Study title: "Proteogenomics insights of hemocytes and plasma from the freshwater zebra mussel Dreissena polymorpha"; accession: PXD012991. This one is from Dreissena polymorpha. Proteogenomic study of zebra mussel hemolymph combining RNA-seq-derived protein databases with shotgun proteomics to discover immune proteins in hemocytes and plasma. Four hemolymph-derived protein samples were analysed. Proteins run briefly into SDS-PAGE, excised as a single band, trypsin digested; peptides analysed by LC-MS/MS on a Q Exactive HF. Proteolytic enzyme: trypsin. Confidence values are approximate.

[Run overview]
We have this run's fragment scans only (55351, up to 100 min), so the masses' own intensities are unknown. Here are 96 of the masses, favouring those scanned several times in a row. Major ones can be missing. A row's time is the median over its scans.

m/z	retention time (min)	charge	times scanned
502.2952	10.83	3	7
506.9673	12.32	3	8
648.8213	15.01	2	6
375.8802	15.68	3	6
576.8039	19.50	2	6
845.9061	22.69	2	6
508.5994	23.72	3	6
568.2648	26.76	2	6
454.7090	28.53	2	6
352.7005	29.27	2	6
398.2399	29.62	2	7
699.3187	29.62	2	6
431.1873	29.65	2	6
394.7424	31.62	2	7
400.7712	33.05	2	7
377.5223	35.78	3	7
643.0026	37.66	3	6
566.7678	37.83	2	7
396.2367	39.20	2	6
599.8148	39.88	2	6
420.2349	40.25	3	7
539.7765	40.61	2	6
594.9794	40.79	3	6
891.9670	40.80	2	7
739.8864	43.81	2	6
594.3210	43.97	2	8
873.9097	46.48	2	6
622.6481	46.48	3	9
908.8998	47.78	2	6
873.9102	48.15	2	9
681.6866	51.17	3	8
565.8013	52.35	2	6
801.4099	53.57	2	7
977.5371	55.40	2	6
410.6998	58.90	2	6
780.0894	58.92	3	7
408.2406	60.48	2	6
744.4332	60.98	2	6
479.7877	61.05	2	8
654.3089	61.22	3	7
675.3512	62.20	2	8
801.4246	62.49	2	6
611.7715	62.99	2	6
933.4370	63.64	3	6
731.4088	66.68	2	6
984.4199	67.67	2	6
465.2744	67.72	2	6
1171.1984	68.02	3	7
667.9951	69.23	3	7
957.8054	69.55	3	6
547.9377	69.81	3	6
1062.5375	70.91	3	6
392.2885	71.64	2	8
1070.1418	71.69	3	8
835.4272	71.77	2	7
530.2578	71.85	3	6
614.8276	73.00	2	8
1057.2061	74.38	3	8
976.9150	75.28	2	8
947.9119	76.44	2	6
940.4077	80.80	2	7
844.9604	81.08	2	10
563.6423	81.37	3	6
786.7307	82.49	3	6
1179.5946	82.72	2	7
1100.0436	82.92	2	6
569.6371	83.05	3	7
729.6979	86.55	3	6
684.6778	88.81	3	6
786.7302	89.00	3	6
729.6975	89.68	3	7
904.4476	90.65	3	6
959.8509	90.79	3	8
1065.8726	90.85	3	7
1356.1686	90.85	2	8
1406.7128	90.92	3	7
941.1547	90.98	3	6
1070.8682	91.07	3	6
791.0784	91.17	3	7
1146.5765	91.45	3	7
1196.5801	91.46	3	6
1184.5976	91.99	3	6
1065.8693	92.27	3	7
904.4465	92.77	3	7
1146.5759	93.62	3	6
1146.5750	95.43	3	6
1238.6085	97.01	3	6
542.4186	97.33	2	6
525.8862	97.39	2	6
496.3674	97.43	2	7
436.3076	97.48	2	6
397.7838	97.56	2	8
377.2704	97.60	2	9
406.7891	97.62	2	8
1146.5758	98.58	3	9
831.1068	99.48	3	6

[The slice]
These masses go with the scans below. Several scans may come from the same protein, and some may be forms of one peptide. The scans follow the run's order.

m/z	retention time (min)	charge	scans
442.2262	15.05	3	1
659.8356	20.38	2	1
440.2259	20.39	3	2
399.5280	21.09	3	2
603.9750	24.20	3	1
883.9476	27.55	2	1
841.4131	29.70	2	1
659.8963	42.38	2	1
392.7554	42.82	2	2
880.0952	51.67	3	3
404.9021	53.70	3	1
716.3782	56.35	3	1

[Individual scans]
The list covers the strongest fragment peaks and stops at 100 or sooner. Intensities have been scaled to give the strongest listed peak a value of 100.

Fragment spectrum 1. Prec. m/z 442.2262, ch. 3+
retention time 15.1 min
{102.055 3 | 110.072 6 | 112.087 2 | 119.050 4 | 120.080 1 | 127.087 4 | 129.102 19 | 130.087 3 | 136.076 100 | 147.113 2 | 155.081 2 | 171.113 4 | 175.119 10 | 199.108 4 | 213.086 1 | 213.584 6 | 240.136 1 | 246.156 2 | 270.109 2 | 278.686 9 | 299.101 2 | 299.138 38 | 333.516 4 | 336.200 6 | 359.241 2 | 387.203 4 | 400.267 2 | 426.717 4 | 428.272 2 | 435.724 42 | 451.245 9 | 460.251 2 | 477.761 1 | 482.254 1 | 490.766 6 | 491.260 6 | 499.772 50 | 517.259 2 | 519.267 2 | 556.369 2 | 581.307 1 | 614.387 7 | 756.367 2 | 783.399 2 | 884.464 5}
Peptide: YYPTEDRPRK (99%)
Marked peaks:
* 136.076 = imm. Y
* 499.772 = y8 2+
* 299.138 = a2
* 129.102 = y1-H2O
* 278.686 = y4 2+
* 451.245 = y7 2+
* 490.766 = y8-H2O 2+
* 491.260 = y8-NH3 2+
* 336.200 = y5 2+
* 884.464 = y7-NH3
* 171.113 = int PT-CO
* 199.108 = int PT
* 333.516 = y8 3+
* 130.087 = y1-NH3
* 102.055 = imm. E
* 147.113 = y1
* 556.369 = y4
* 783.399 = y6-NH3
* 400.267 = y3
* 112.087 = imm. R-NH3
* 581.307 = y9 2+

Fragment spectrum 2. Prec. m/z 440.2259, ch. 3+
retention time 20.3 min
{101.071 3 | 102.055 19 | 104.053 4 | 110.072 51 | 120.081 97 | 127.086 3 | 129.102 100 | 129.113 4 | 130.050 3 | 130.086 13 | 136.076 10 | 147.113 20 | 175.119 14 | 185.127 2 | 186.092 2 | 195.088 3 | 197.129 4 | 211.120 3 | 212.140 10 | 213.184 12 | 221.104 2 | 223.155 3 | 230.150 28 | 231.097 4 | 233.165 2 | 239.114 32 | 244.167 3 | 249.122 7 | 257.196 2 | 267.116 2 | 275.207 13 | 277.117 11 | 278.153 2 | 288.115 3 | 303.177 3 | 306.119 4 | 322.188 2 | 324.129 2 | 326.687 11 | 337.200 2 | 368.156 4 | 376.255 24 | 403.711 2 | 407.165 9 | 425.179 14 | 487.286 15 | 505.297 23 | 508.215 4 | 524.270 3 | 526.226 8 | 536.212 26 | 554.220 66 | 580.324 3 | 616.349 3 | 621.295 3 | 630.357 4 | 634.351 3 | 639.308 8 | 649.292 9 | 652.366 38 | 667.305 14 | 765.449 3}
Peptide: HTEGEIFETKK (99%)
Marked peaks:
* 129.102 = y1-H2O
* 120.081 = imm. F
* 554.220 = b5
* 110.072 = imm. H
* 652.366 = y5
* 239.114 = b2
* 230.150 = int TK
* 536.212 = b5-H2O
* 376.255 = y3
* 505.297 = y4
* 147.113 = y1
* 102.055 = imm. E
* 487.286 = y4-H2O
* 425.179 = b4
* 667.305 = b6
* 130.086 = y1-NH3
* 275.207 = y2
* 277.117 = int FE
* 326.687 = y5 2+
* 212.140 = int TK-H2O
* 649.292 = b6-H2O
* 407.165 = b4-H2O
* 639.308 = a6
* 526.226 = a5
* 249.122 = int FE-CO
* 368.156 = b3
* 231.097 = int TE
* 634.351 = y5-H2O
* 765.449 = y6
* 211.120 = a2
* 221.104 = b2-H2O
* 257.196 = y2-H2O

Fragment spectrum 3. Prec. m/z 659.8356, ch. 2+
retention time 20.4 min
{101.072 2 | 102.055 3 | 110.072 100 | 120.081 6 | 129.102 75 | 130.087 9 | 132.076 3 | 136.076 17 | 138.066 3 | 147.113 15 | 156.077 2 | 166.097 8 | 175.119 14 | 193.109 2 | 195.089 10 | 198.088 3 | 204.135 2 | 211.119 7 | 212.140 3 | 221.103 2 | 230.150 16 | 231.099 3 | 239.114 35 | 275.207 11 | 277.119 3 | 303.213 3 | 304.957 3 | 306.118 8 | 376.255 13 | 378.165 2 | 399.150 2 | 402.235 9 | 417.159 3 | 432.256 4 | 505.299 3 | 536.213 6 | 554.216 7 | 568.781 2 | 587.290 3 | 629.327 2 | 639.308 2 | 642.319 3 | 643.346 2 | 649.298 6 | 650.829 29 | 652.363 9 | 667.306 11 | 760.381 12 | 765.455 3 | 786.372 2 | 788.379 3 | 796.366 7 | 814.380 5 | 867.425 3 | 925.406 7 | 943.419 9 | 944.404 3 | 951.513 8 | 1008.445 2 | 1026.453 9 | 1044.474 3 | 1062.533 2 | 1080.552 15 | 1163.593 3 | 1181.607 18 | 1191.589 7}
Same neutral mass as scan 2, in a different charge state and at about the same time. The peaks in common include that scan's b5, b6, y1, y2, y3, y4, y5 and y6.
Peptide: HTEGEIFETKK (99%)
Marked peaks:
* 110.072 = imm. H
* 129.102 = y1-H2O
* 239.114 = b2
* 650.829 = parent-H2O 2+
* 1181.607 = y10
* 230.150 = int TK
* 147.113 = y1
* 1080.552 = y9
* 376.255 = y3
* 667.306 = b6
* 275.207 = y2
* 652.363 = y5
* 943.419 = b8
* 1026.453 = b9-H2O
* 130.087 = y1-NH3
* 951.513 = y8
* 796.366 = b7-H2O
* 554.216 = b5
* 925.406 = b8-H2O
* 211.119 = a2
* 120.081 = imm. F
* 536.213 = b5-H2O
* 649.298 = b6-H2O
* 814.380 = b7
* 505.299 = y4
* 212.140 = int TK-H2O
* 765.455 = y6
* 1044.474 = b9
* 231.099 = int TE
* 102.055 = imm. E
* 277.119 = int FE
* 1163.593 = y10-H2O
* 417.159 = int TEGE
* 1062.533 = y9-H2O
* 639.308 = a6
* 378.165 = int FET
* 221.103 = b2-H2O

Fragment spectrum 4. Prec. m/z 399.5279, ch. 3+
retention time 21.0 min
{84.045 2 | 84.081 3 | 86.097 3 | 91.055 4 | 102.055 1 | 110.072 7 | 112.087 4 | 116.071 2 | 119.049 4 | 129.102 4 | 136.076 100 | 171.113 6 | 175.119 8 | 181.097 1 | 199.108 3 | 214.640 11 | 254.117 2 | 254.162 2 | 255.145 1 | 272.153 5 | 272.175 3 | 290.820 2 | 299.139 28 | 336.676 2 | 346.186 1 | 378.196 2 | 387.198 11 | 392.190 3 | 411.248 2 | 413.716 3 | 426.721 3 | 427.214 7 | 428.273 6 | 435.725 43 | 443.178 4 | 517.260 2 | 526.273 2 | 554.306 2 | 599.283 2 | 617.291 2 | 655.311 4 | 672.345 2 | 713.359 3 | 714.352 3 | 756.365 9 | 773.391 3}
Compared with scan 1, the neutral mass is about 128.09 Da lighter. Moved by the same mass, divided by the ion's charge: scan 1's y3 to 272.175 (y2 here), y4 to 428.273 (y3 here), y4 2+ to 214.640 (y3 2+ here), y5 2+ to 272.153 (y4 2+ here), y7 2+ to 387.198 (y6 2+ here).
Peptide: YYPTEDRPR (99%)
Marked peaks:
* 136.076 = imm. Y
* 435.725 = y7 2+
* 299.139 = a2
* 214.640 = y3 2+
* 387.198 = y6 2+
* 756.365 = y6-NH3
* 175.119 = y1
* 427.214 = y7-NH3 2+
* 428.273 = y3
* 171.113 = int PT-CO
* 272.153 = y4 2+
* 112.087 = imm. R-NH3
* 655.311 = y5-NH3
* 443.178 = int PTED
* 773.391 = y6
* 272.175 = y2
* 199.108 = int PT
* 426.721 = y7-H2O 2+
* 254.162 = y2-H2O
* 526.273 = y4-NH3
* 517.260 = y8 2+
* 599.283 = int PTEDR
* 290.820 = y7 3+
* 336.676 = y5 2+
* 84.045 = imm. E-H2O
* 411.248 = y3-NH3
* 672.345 = y5
* 378.196 = y6-H2O 2+
* 181.097 = int PT-H2O
* 102.055 = imm. E
* 255.145 = y2-NH3

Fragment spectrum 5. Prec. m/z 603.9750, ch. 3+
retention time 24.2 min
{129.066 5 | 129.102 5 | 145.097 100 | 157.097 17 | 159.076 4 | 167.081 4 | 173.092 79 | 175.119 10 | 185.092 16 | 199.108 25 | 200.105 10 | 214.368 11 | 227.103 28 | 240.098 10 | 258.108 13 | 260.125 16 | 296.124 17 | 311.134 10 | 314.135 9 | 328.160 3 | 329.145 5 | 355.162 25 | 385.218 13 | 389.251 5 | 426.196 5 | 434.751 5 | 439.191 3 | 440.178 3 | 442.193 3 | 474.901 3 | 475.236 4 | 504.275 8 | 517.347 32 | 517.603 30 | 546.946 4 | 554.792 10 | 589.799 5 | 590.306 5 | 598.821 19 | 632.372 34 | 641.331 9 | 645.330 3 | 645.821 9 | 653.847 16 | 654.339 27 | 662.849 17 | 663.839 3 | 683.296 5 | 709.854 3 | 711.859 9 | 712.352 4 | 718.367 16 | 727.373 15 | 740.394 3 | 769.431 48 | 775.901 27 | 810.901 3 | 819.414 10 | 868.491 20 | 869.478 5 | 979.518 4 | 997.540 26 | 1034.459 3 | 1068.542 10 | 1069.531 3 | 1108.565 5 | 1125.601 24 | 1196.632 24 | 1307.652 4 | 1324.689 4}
Peptide: TASPEQAQEVHDTLRK (99%)
Marked peaks:
* 145.097 = a2
* 173.092 = b2
* 769.431 = y6
* 632.372 = y5
* 517.347 = y4
* 517.603 = y13 3+
* 227.103 = int PE
* 775.901 = y13 2+
* 654.339 = y11-NH3 2+
* 997.540 = y8
* 199.108 = int PE-CO
* 355.162 = int PEQ
* 1125.601 = y9
* 1196.632 = y10
* 868.491 = y7
* 598.821 = y10 2+
* 662.849 = y11 2+
* 157.097 = int SP-CO
* 296.124 = int SPE-H2O
* 653.847 = y11-H2O 2+
* 718.367 = y12-H2O 2+
* 185.092 = int SP
* 260.125 = b3
* 727.373 = y12 2+
* 385.218 = y6 2+
* 258.108 = int EQ
* 819.414 = y14 2+
* 200.105 = int QA
* 311.134 = int EQA-H2O
* 554.792 = y9-NH3 2+
* 240.098 = int EQ-H2O
* 314.135 = int SPE
* 426.196 = int PEQA
* 590.306 = y10-NH3 2+
* 683.296 = int PEQAQE
* 1108.565 = y9-NH3
* 129.102 = y1-H2O
* 329.145 = int EQA
* 434.751 = y7 2+
* 167.081 = int SP-H2O
* 979.518 = y8-H2O
* 159.076 = int AS
* 1307.652 = y11-NH3
* 1324.689 = y11
* 810.901 = y14-NH3 2+
* 328.160 = int QAQ
* 442.193 = int SPEQ

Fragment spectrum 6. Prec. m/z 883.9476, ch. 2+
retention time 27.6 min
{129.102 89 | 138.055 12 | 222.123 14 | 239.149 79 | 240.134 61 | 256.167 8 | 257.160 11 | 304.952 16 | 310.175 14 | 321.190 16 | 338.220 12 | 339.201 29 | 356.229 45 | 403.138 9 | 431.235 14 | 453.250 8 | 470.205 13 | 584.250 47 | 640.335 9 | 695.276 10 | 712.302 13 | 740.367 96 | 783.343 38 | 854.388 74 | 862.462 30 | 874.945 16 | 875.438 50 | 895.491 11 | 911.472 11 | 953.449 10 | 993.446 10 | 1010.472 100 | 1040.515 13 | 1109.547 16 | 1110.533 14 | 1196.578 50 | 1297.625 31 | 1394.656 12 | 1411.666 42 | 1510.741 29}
Peptide: QKVNTSVGVAAQNC[Carbamidomethyl]YK (99%)
Marked peaks:
* 1010.472 = y9
* 129.102 = y1-H2O
* 239.149 = b2-H2O
* 854.388 = y7
* 240.134 = b2-NH3
* 875.438 = parent-NH3 2+
* 1196.578 = y11
* 584.250 = y4
* 356.229 = b3
* 1411.666 = y13
* 783.343 = y6
* 1297.625 = y12
* 339.201 = b3-NH3
* 1510.741 = y14
* 1109.547 = y10
* 874.945 = parent-H2O 2+
* 310.175 = y2
* 470.205 = y3
* 712.302 = y5
* 1394.656 = y13-NH3
* 338.220 = b3-H2O
* 257.160 = b2
* 895.491 = b9-H2O
* 695.276 = y5-NH3
* 953.449 = y8
* 993.446 = y9-NH3
* 640.335 = b6-H2O
* 403.138 = int QNC[Carbamidomethyl]
* 453.250 = b4-NH3
* 256.167 = int VGV

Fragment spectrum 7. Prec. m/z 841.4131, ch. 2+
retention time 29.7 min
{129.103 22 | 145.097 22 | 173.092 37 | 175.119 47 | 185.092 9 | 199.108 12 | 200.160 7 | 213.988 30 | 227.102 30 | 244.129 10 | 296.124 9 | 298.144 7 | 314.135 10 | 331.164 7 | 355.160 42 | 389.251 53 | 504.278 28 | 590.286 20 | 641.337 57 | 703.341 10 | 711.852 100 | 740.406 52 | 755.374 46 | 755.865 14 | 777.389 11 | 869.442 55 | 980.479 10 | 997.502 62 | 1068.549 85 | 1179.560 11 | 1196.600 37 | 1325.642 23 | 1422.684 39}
Against scan 5, the neutral mass is about 128.09 Da lighter. Recurring here: that scan's b2. Moved by the same mass: scan 5's y4 to 389.251 (y3 here), y5 to 504.278 (y4 here), y6 to 641.337 (y5 here), y7 to 740.406 (y6 here), y8 to 869.442 (y7 here).
Peptide: TASPEQAQEVHDTLR (99%)
Marked peaks:
* 711.852 = y12 2+
* 1068.549 = y9
* 997.502 = y8
* 641.337 = y5
* 869.442 = y7
* 389.251 = y3
* 740.406 = y6
* 175.119 = y1
* 755.374 = y13 2+
* 355.160 = int PEQ
* 1422.684 = y12
* 173.092 = b2
* 1196.600 = y10
* 227.102 = int PE
* 504.278 = y4
* 1325.642 = y11
* 145.097 = a2
* 590.286 = y10-NH3 2+
* 199.108 = int PE-CO
* 980.479 = y8-NH3
* 703.341 = y12-NH3 2+
* 314.135 = int SPE
* 296.124 = int SPE-H2O
* 185.092 = int SP

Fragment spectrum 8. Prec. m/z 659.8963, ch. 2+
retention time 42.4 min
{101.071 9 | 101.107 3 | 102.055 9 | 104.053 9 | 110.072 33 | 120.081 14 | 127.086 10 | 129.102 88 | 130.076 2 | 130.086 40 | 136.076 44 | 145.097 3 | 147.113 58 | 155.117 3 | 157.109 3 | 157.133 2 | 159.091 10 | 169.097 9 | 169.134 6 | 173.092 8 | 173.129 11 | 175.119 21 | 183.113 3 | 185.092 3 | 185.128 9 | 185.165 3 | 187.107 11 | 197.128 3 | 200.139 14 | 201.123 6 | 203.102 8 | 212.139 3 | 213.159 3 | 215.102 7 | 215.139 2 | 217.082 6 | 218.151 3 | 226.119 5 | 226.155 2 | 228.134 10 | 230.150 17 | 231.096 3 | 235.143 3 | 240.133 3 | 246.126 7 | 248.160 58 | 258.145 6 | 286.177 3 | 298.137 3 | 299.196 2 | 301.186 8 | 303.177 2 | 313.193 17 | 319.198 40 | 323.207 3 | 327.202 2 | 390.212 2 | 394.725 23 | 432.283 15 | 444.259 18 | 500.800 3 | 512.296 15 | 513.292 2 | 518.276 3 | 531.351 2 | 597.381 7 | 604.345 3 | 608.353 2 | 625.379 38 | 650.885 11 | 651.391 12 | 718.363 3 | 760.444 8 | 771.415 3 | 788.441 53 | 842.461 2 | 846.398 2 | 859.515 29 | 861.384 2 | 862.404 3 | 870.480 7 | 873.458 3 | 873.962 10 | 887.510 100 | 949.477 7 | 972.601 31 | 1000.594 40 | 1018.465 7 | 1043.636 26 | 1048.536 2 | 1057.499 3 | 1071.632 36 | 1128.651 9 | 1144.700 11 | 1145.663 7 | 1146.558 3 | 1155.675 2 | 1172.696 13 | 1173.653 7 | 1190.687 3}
Peptide: RINQIYVIATK (99%)
Marked peaks:
* 887.510 = b7
* 129.102 = y1-H2O
* 147.113 = y1
* 248.160 = y2
* 788.441 = b6
* 136.076 = imm. Y
* 1000.594 = b8
* 130.086 = y1-NH3
* 319.198 = y3
* 625.379 = b5
* 1071.632 = b9
* 972.601 = a8
* 859.515 = a7
* 1043.636 = a9
* 394.725 = b6 2+
* 444.259 = b7 2+
* 313.193 = b5 2+
* 230.150 = y2-H2O
* 512.296 = b4
* 432.283 = y4
* 200.139 = int IN-CO
* 651.391 = parent-H2O 2+ iso1
* 650.885 = parent-H2O 2+
* 228.134 = int IN
* 185.128 = int IA
* 101.071 = imm. Q
* 301.186 = y3-H2O
* 760.444 = a6
* 173.092 = int AT
* 597.381 = a5
* 870.480 = b7-NH3
* 1145.663 = y10-NH3
* 101.107 = imm. K
* 771.415 = b6-NH3
* 213.159 = int VI
* 500.800 = b8 2+
* 286.177 = int IAT
* 185.165 = int VI-CO
* 145.097 = int AT-CO
* 157.133 = int IA-CO
* 531.351 = y5
* 608.353 = b5-NH3

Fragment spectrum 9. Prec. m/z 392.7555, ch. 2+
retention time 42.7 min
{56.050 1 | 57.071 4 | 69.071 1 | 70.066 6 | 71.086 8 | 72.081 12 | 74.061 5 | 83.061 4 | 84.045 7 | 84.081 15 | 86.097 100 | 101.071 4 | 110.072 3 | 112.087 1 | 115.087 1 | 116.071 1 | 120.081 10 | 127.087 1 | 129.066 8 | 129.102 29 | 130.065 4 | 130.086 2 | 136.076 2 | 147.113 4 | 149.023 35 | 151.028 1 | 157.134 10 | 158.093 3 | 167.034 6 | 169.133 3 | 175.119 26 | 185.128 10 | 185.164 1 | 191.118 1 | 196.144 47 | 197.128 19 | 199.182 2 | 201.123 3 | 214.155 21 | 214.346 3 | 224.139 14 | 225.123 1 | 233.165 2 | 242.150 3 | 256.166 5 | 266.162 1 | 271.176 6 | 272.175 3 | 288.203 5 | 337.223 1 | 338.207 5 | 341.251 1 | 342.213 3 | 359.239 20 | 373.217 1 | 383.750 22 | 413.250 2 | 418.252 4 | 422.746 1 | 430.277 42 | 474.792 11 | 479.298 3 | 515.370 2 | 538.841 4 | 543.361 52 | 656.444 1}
Peptide: QILAAIR (99%)
Marked peaks:
* 86.097 = imm. L/I
* 543.361 = y5
* 430.277 = y4
* 175.119 = y1
* 383.750 = parent-H2O 2+
* 214.155 = a2
* 359.239 = y3
* 224.139 = b2-H2O
* 185.128 = int LA
* 157.134 = int LA-CO
* 84.045 = imm. Q-NH3
* 271.176 = y2-NH3
* 338.207 = b3-NH3
* 256.166 = int LAA
* 288.203 = y2
* 101.071 = a1
* 242.150 = b2
* 158.093 = y1-NH3
* 342.213 = y3-NH3
* 479.298 = b5-H2O
* 413.250 = y4-NH3
* 112.087 = imm. R-NH3
* 225.123 = b2-NH3
* 656.444 = y6
* 337.223 = b3-H2O

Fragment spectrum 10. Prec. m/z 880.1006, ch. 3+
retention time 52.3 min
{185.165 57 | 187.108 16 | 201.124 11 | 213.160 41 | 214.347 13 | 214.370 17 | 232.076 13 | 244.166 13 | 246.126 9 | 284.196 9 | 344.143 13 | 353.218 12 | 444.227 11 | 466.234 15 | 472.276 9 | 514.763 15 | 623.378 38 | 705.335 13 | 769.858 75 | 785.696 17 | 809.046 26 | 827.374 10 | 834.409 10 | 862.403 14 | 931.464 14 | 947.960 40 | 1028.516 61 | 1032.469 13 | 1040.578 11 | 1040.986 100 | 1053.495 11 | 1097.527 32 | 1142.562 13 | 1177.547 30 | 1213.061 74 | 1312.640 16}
Peptide: VIAC[Carbamidomethyl]IGEKLDEREAGNTEAVC[Carbamidomethyl]FR isolated at M+1 (90%)
Marked peaks:
* 1040.986 = y18 2+
* 769.858 = y13 2+
* 1213.061 = y21 2+
* 185.165 = a2
* 213.160 = b2
* 947.960 = y16 2+
* 1097.527 = y19 2+
* 1177.547 = y20 2+
* 809.046 = y21 3+
* 232.076 = int AC[Carbamidomethyl]
* 705.335 = y12 2+
* 1032.469 = y18-NH3 2+
* 444.227 = b4
* 1053.495 = y9
* 827.374 = y14 2+
* 284.196 = b3

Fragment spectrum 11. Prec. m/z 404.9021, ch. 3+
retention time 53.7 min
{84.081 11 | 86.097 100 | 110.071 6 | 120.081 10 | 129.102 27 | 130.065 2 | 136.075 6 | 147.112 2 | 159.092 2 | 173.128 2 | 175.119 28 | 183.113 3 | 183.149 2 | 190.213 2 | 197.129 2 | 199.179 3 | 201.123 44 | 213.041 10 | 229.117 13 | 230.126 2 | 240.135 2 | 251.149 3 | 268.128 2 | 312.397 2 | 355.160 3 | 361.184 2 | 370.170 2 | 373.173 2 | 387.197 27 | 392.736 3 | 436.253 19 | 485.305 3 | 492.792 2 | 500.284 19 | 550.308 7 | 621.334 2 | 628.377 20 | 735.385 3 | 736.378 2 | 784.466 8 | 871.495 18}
Peptide: IDISGVKLPDR (99%)
Marked peaks:
* 86.097 = imm. L/I
* 201.123 = a2
* 175.119 = y1
* 387.197 = y3
* 628.377 = y5
* 500.284 = y4
* 436.253 = y8 2+
* 871.495 = y8
* 229.117 = b2
* 84.081 = imm. K-NH3
* 784.466 = y7
* 550.308 = y10 2+
* 392.736 = y7 2+
* 373.173 = int DISG
* 492.792 = y9 2+
* 370.170 = y3-NH3

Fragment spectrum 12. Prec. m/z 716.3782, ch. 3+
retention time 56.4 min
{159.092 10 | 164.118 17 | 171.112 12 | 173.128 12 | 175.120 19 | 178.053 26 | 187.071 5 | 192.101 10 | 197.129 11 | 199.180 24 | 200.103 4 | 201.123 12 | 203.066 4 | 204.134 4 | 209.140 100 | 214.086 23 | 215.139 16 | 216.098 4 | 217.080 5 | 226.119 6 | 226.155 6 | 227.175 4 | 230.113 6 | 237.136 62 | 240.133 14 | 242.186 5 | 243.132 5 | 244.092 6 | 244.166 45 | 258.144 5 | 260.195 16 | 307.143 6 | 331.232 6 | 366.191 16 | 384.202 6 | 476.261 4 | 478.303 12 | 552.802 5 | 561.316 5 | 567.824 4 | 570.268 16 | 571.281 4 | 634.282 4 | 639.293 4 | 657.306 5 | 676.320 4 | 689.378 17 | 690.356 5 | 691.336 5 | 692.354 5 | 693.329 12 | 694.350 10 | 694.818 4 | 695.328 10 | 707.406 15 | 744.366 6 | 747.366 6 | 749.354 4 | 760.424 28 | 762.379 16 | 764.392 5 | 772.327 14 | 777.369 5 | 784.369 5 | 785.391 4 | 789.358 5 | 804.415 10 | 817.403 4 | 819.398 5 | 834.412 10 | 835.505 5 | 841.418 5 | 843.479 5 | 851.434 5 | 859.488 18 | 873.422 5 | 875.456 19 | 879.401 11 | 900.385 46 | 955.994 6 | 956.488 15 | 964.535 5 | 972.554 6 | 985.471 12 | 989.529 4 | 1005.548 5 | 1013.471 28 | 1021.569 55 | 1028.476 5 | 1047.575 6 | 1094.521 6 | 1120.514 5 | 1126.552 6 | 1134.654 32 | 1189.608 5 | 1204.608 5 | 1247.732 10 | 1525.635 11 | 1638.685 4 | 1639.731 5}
Peptide: HVFGESDQLIGEKTQFALK (99%)
Marked peaks:
* 209.140 = a2
* 237.136 = b2
* 1021.569 = y9
* 900.385 = b8
* 1134.654 = y10
* 1013.471 = b9
* 199.180 = int LI-CO
* 366.191 = b3-H2O
* 260.195 = y2
* 762.379 = b14-H2O 2+
* 570.268 = b5
* 707.406 = y6
* 772.327 = b7
* 240.133 = int EK-H2O
* 171.112 = int IG
* 478.303 = y4
* 985.471 = a9
* 1247.732 = y11
* 331.232 = y3
* 384.202 = b3
* 1126.552 = b10
* 244.092 = int DQ
* 230.113 = int TQ
* 955.994 = y17 2+
* 242.186 = y2-H2O
* 835.505 = y7
* 657.306 = b6
* 217.080 = int ES
* 258.144 = int EK
* 964.535 = y8
* 1005.548 = y18 2+
* 187.071 = int GE
* 216.098 = int DQ-CO
* 203.066 = int SD
* 639.293 = b6-H2O
* 567.824 = y10 2+
* 227.175 = int LI

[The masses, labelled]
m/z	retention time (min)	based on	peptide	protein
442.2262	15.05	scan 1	YYPTEDRPRK	Large ribosomal subunit protein eL6 (A0A9D4RZ92)
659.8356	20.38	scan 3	HTEGEIFETKK	Large ribosomal subunit protein eL6 (A0A9D4RZ92)
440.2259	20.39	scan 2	HTEGEIFETKK	Large ribosomal subunit protein eL6 (A0A9D4RZ92)
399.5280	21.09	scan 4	YYPTEDRPR	Large ribosomal subunit protein eL6 (A0A9D4RZ92)
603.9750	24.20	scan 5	TASPEQAQEVHDTLRK	Triosephosphate isomerase (A0A9D4H4Y6)
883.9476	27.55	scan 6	QKVNTSVGVAAQNC[Carbamidomethyl]YK	Triosephosphate isomerase (A0A9D4H4Y6)
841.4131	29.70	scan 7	TASPEQAQEVHDTLR	Triosephosphate isomerase (A0A9D4H4Y6)
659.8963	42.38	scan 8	RINQIYVIATK	Large ribosomal subunit protein eL6 (A0A9D4RZ92)
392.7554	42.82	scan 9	QILAAIR	Large ribosomal subunit protein eL6 (A0A9D4RZ92)
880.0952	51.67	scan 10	VIAC[Carbamidomethyl]IGEKLDEREAGNTEAVC[Carbamidomethyl]FR isolated at M+1	a variant or close relative of Triosephosphate isomerase (A0A9D4H4Y6)
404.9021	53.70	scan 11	IDISGVKLPDR	Large ribosomal subunit protein eL6 (A0A9D4RZ92)
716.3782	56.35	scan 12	HVFGESDQLIGEKTQFALK	Triosephosphate isomerase (A0A9D4H4Y6)

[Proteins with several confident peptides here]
- Scans 1, 2, 3, 4, 8, 9 and 11: 6 peptides of Large ribosomal subunit protein eL6 (DPMN_010615, A0A9D4RZ92). These scans cover residues 39-48, 111-121, 124-134, 150-160 and 179-185 of its 214 residues.
- Scans 5, 6, 7, 10 and 12: 5 peptides of Triosephosphate isomerase (DPMN_130330, A0A9D4H4Y6) or of its close relatives.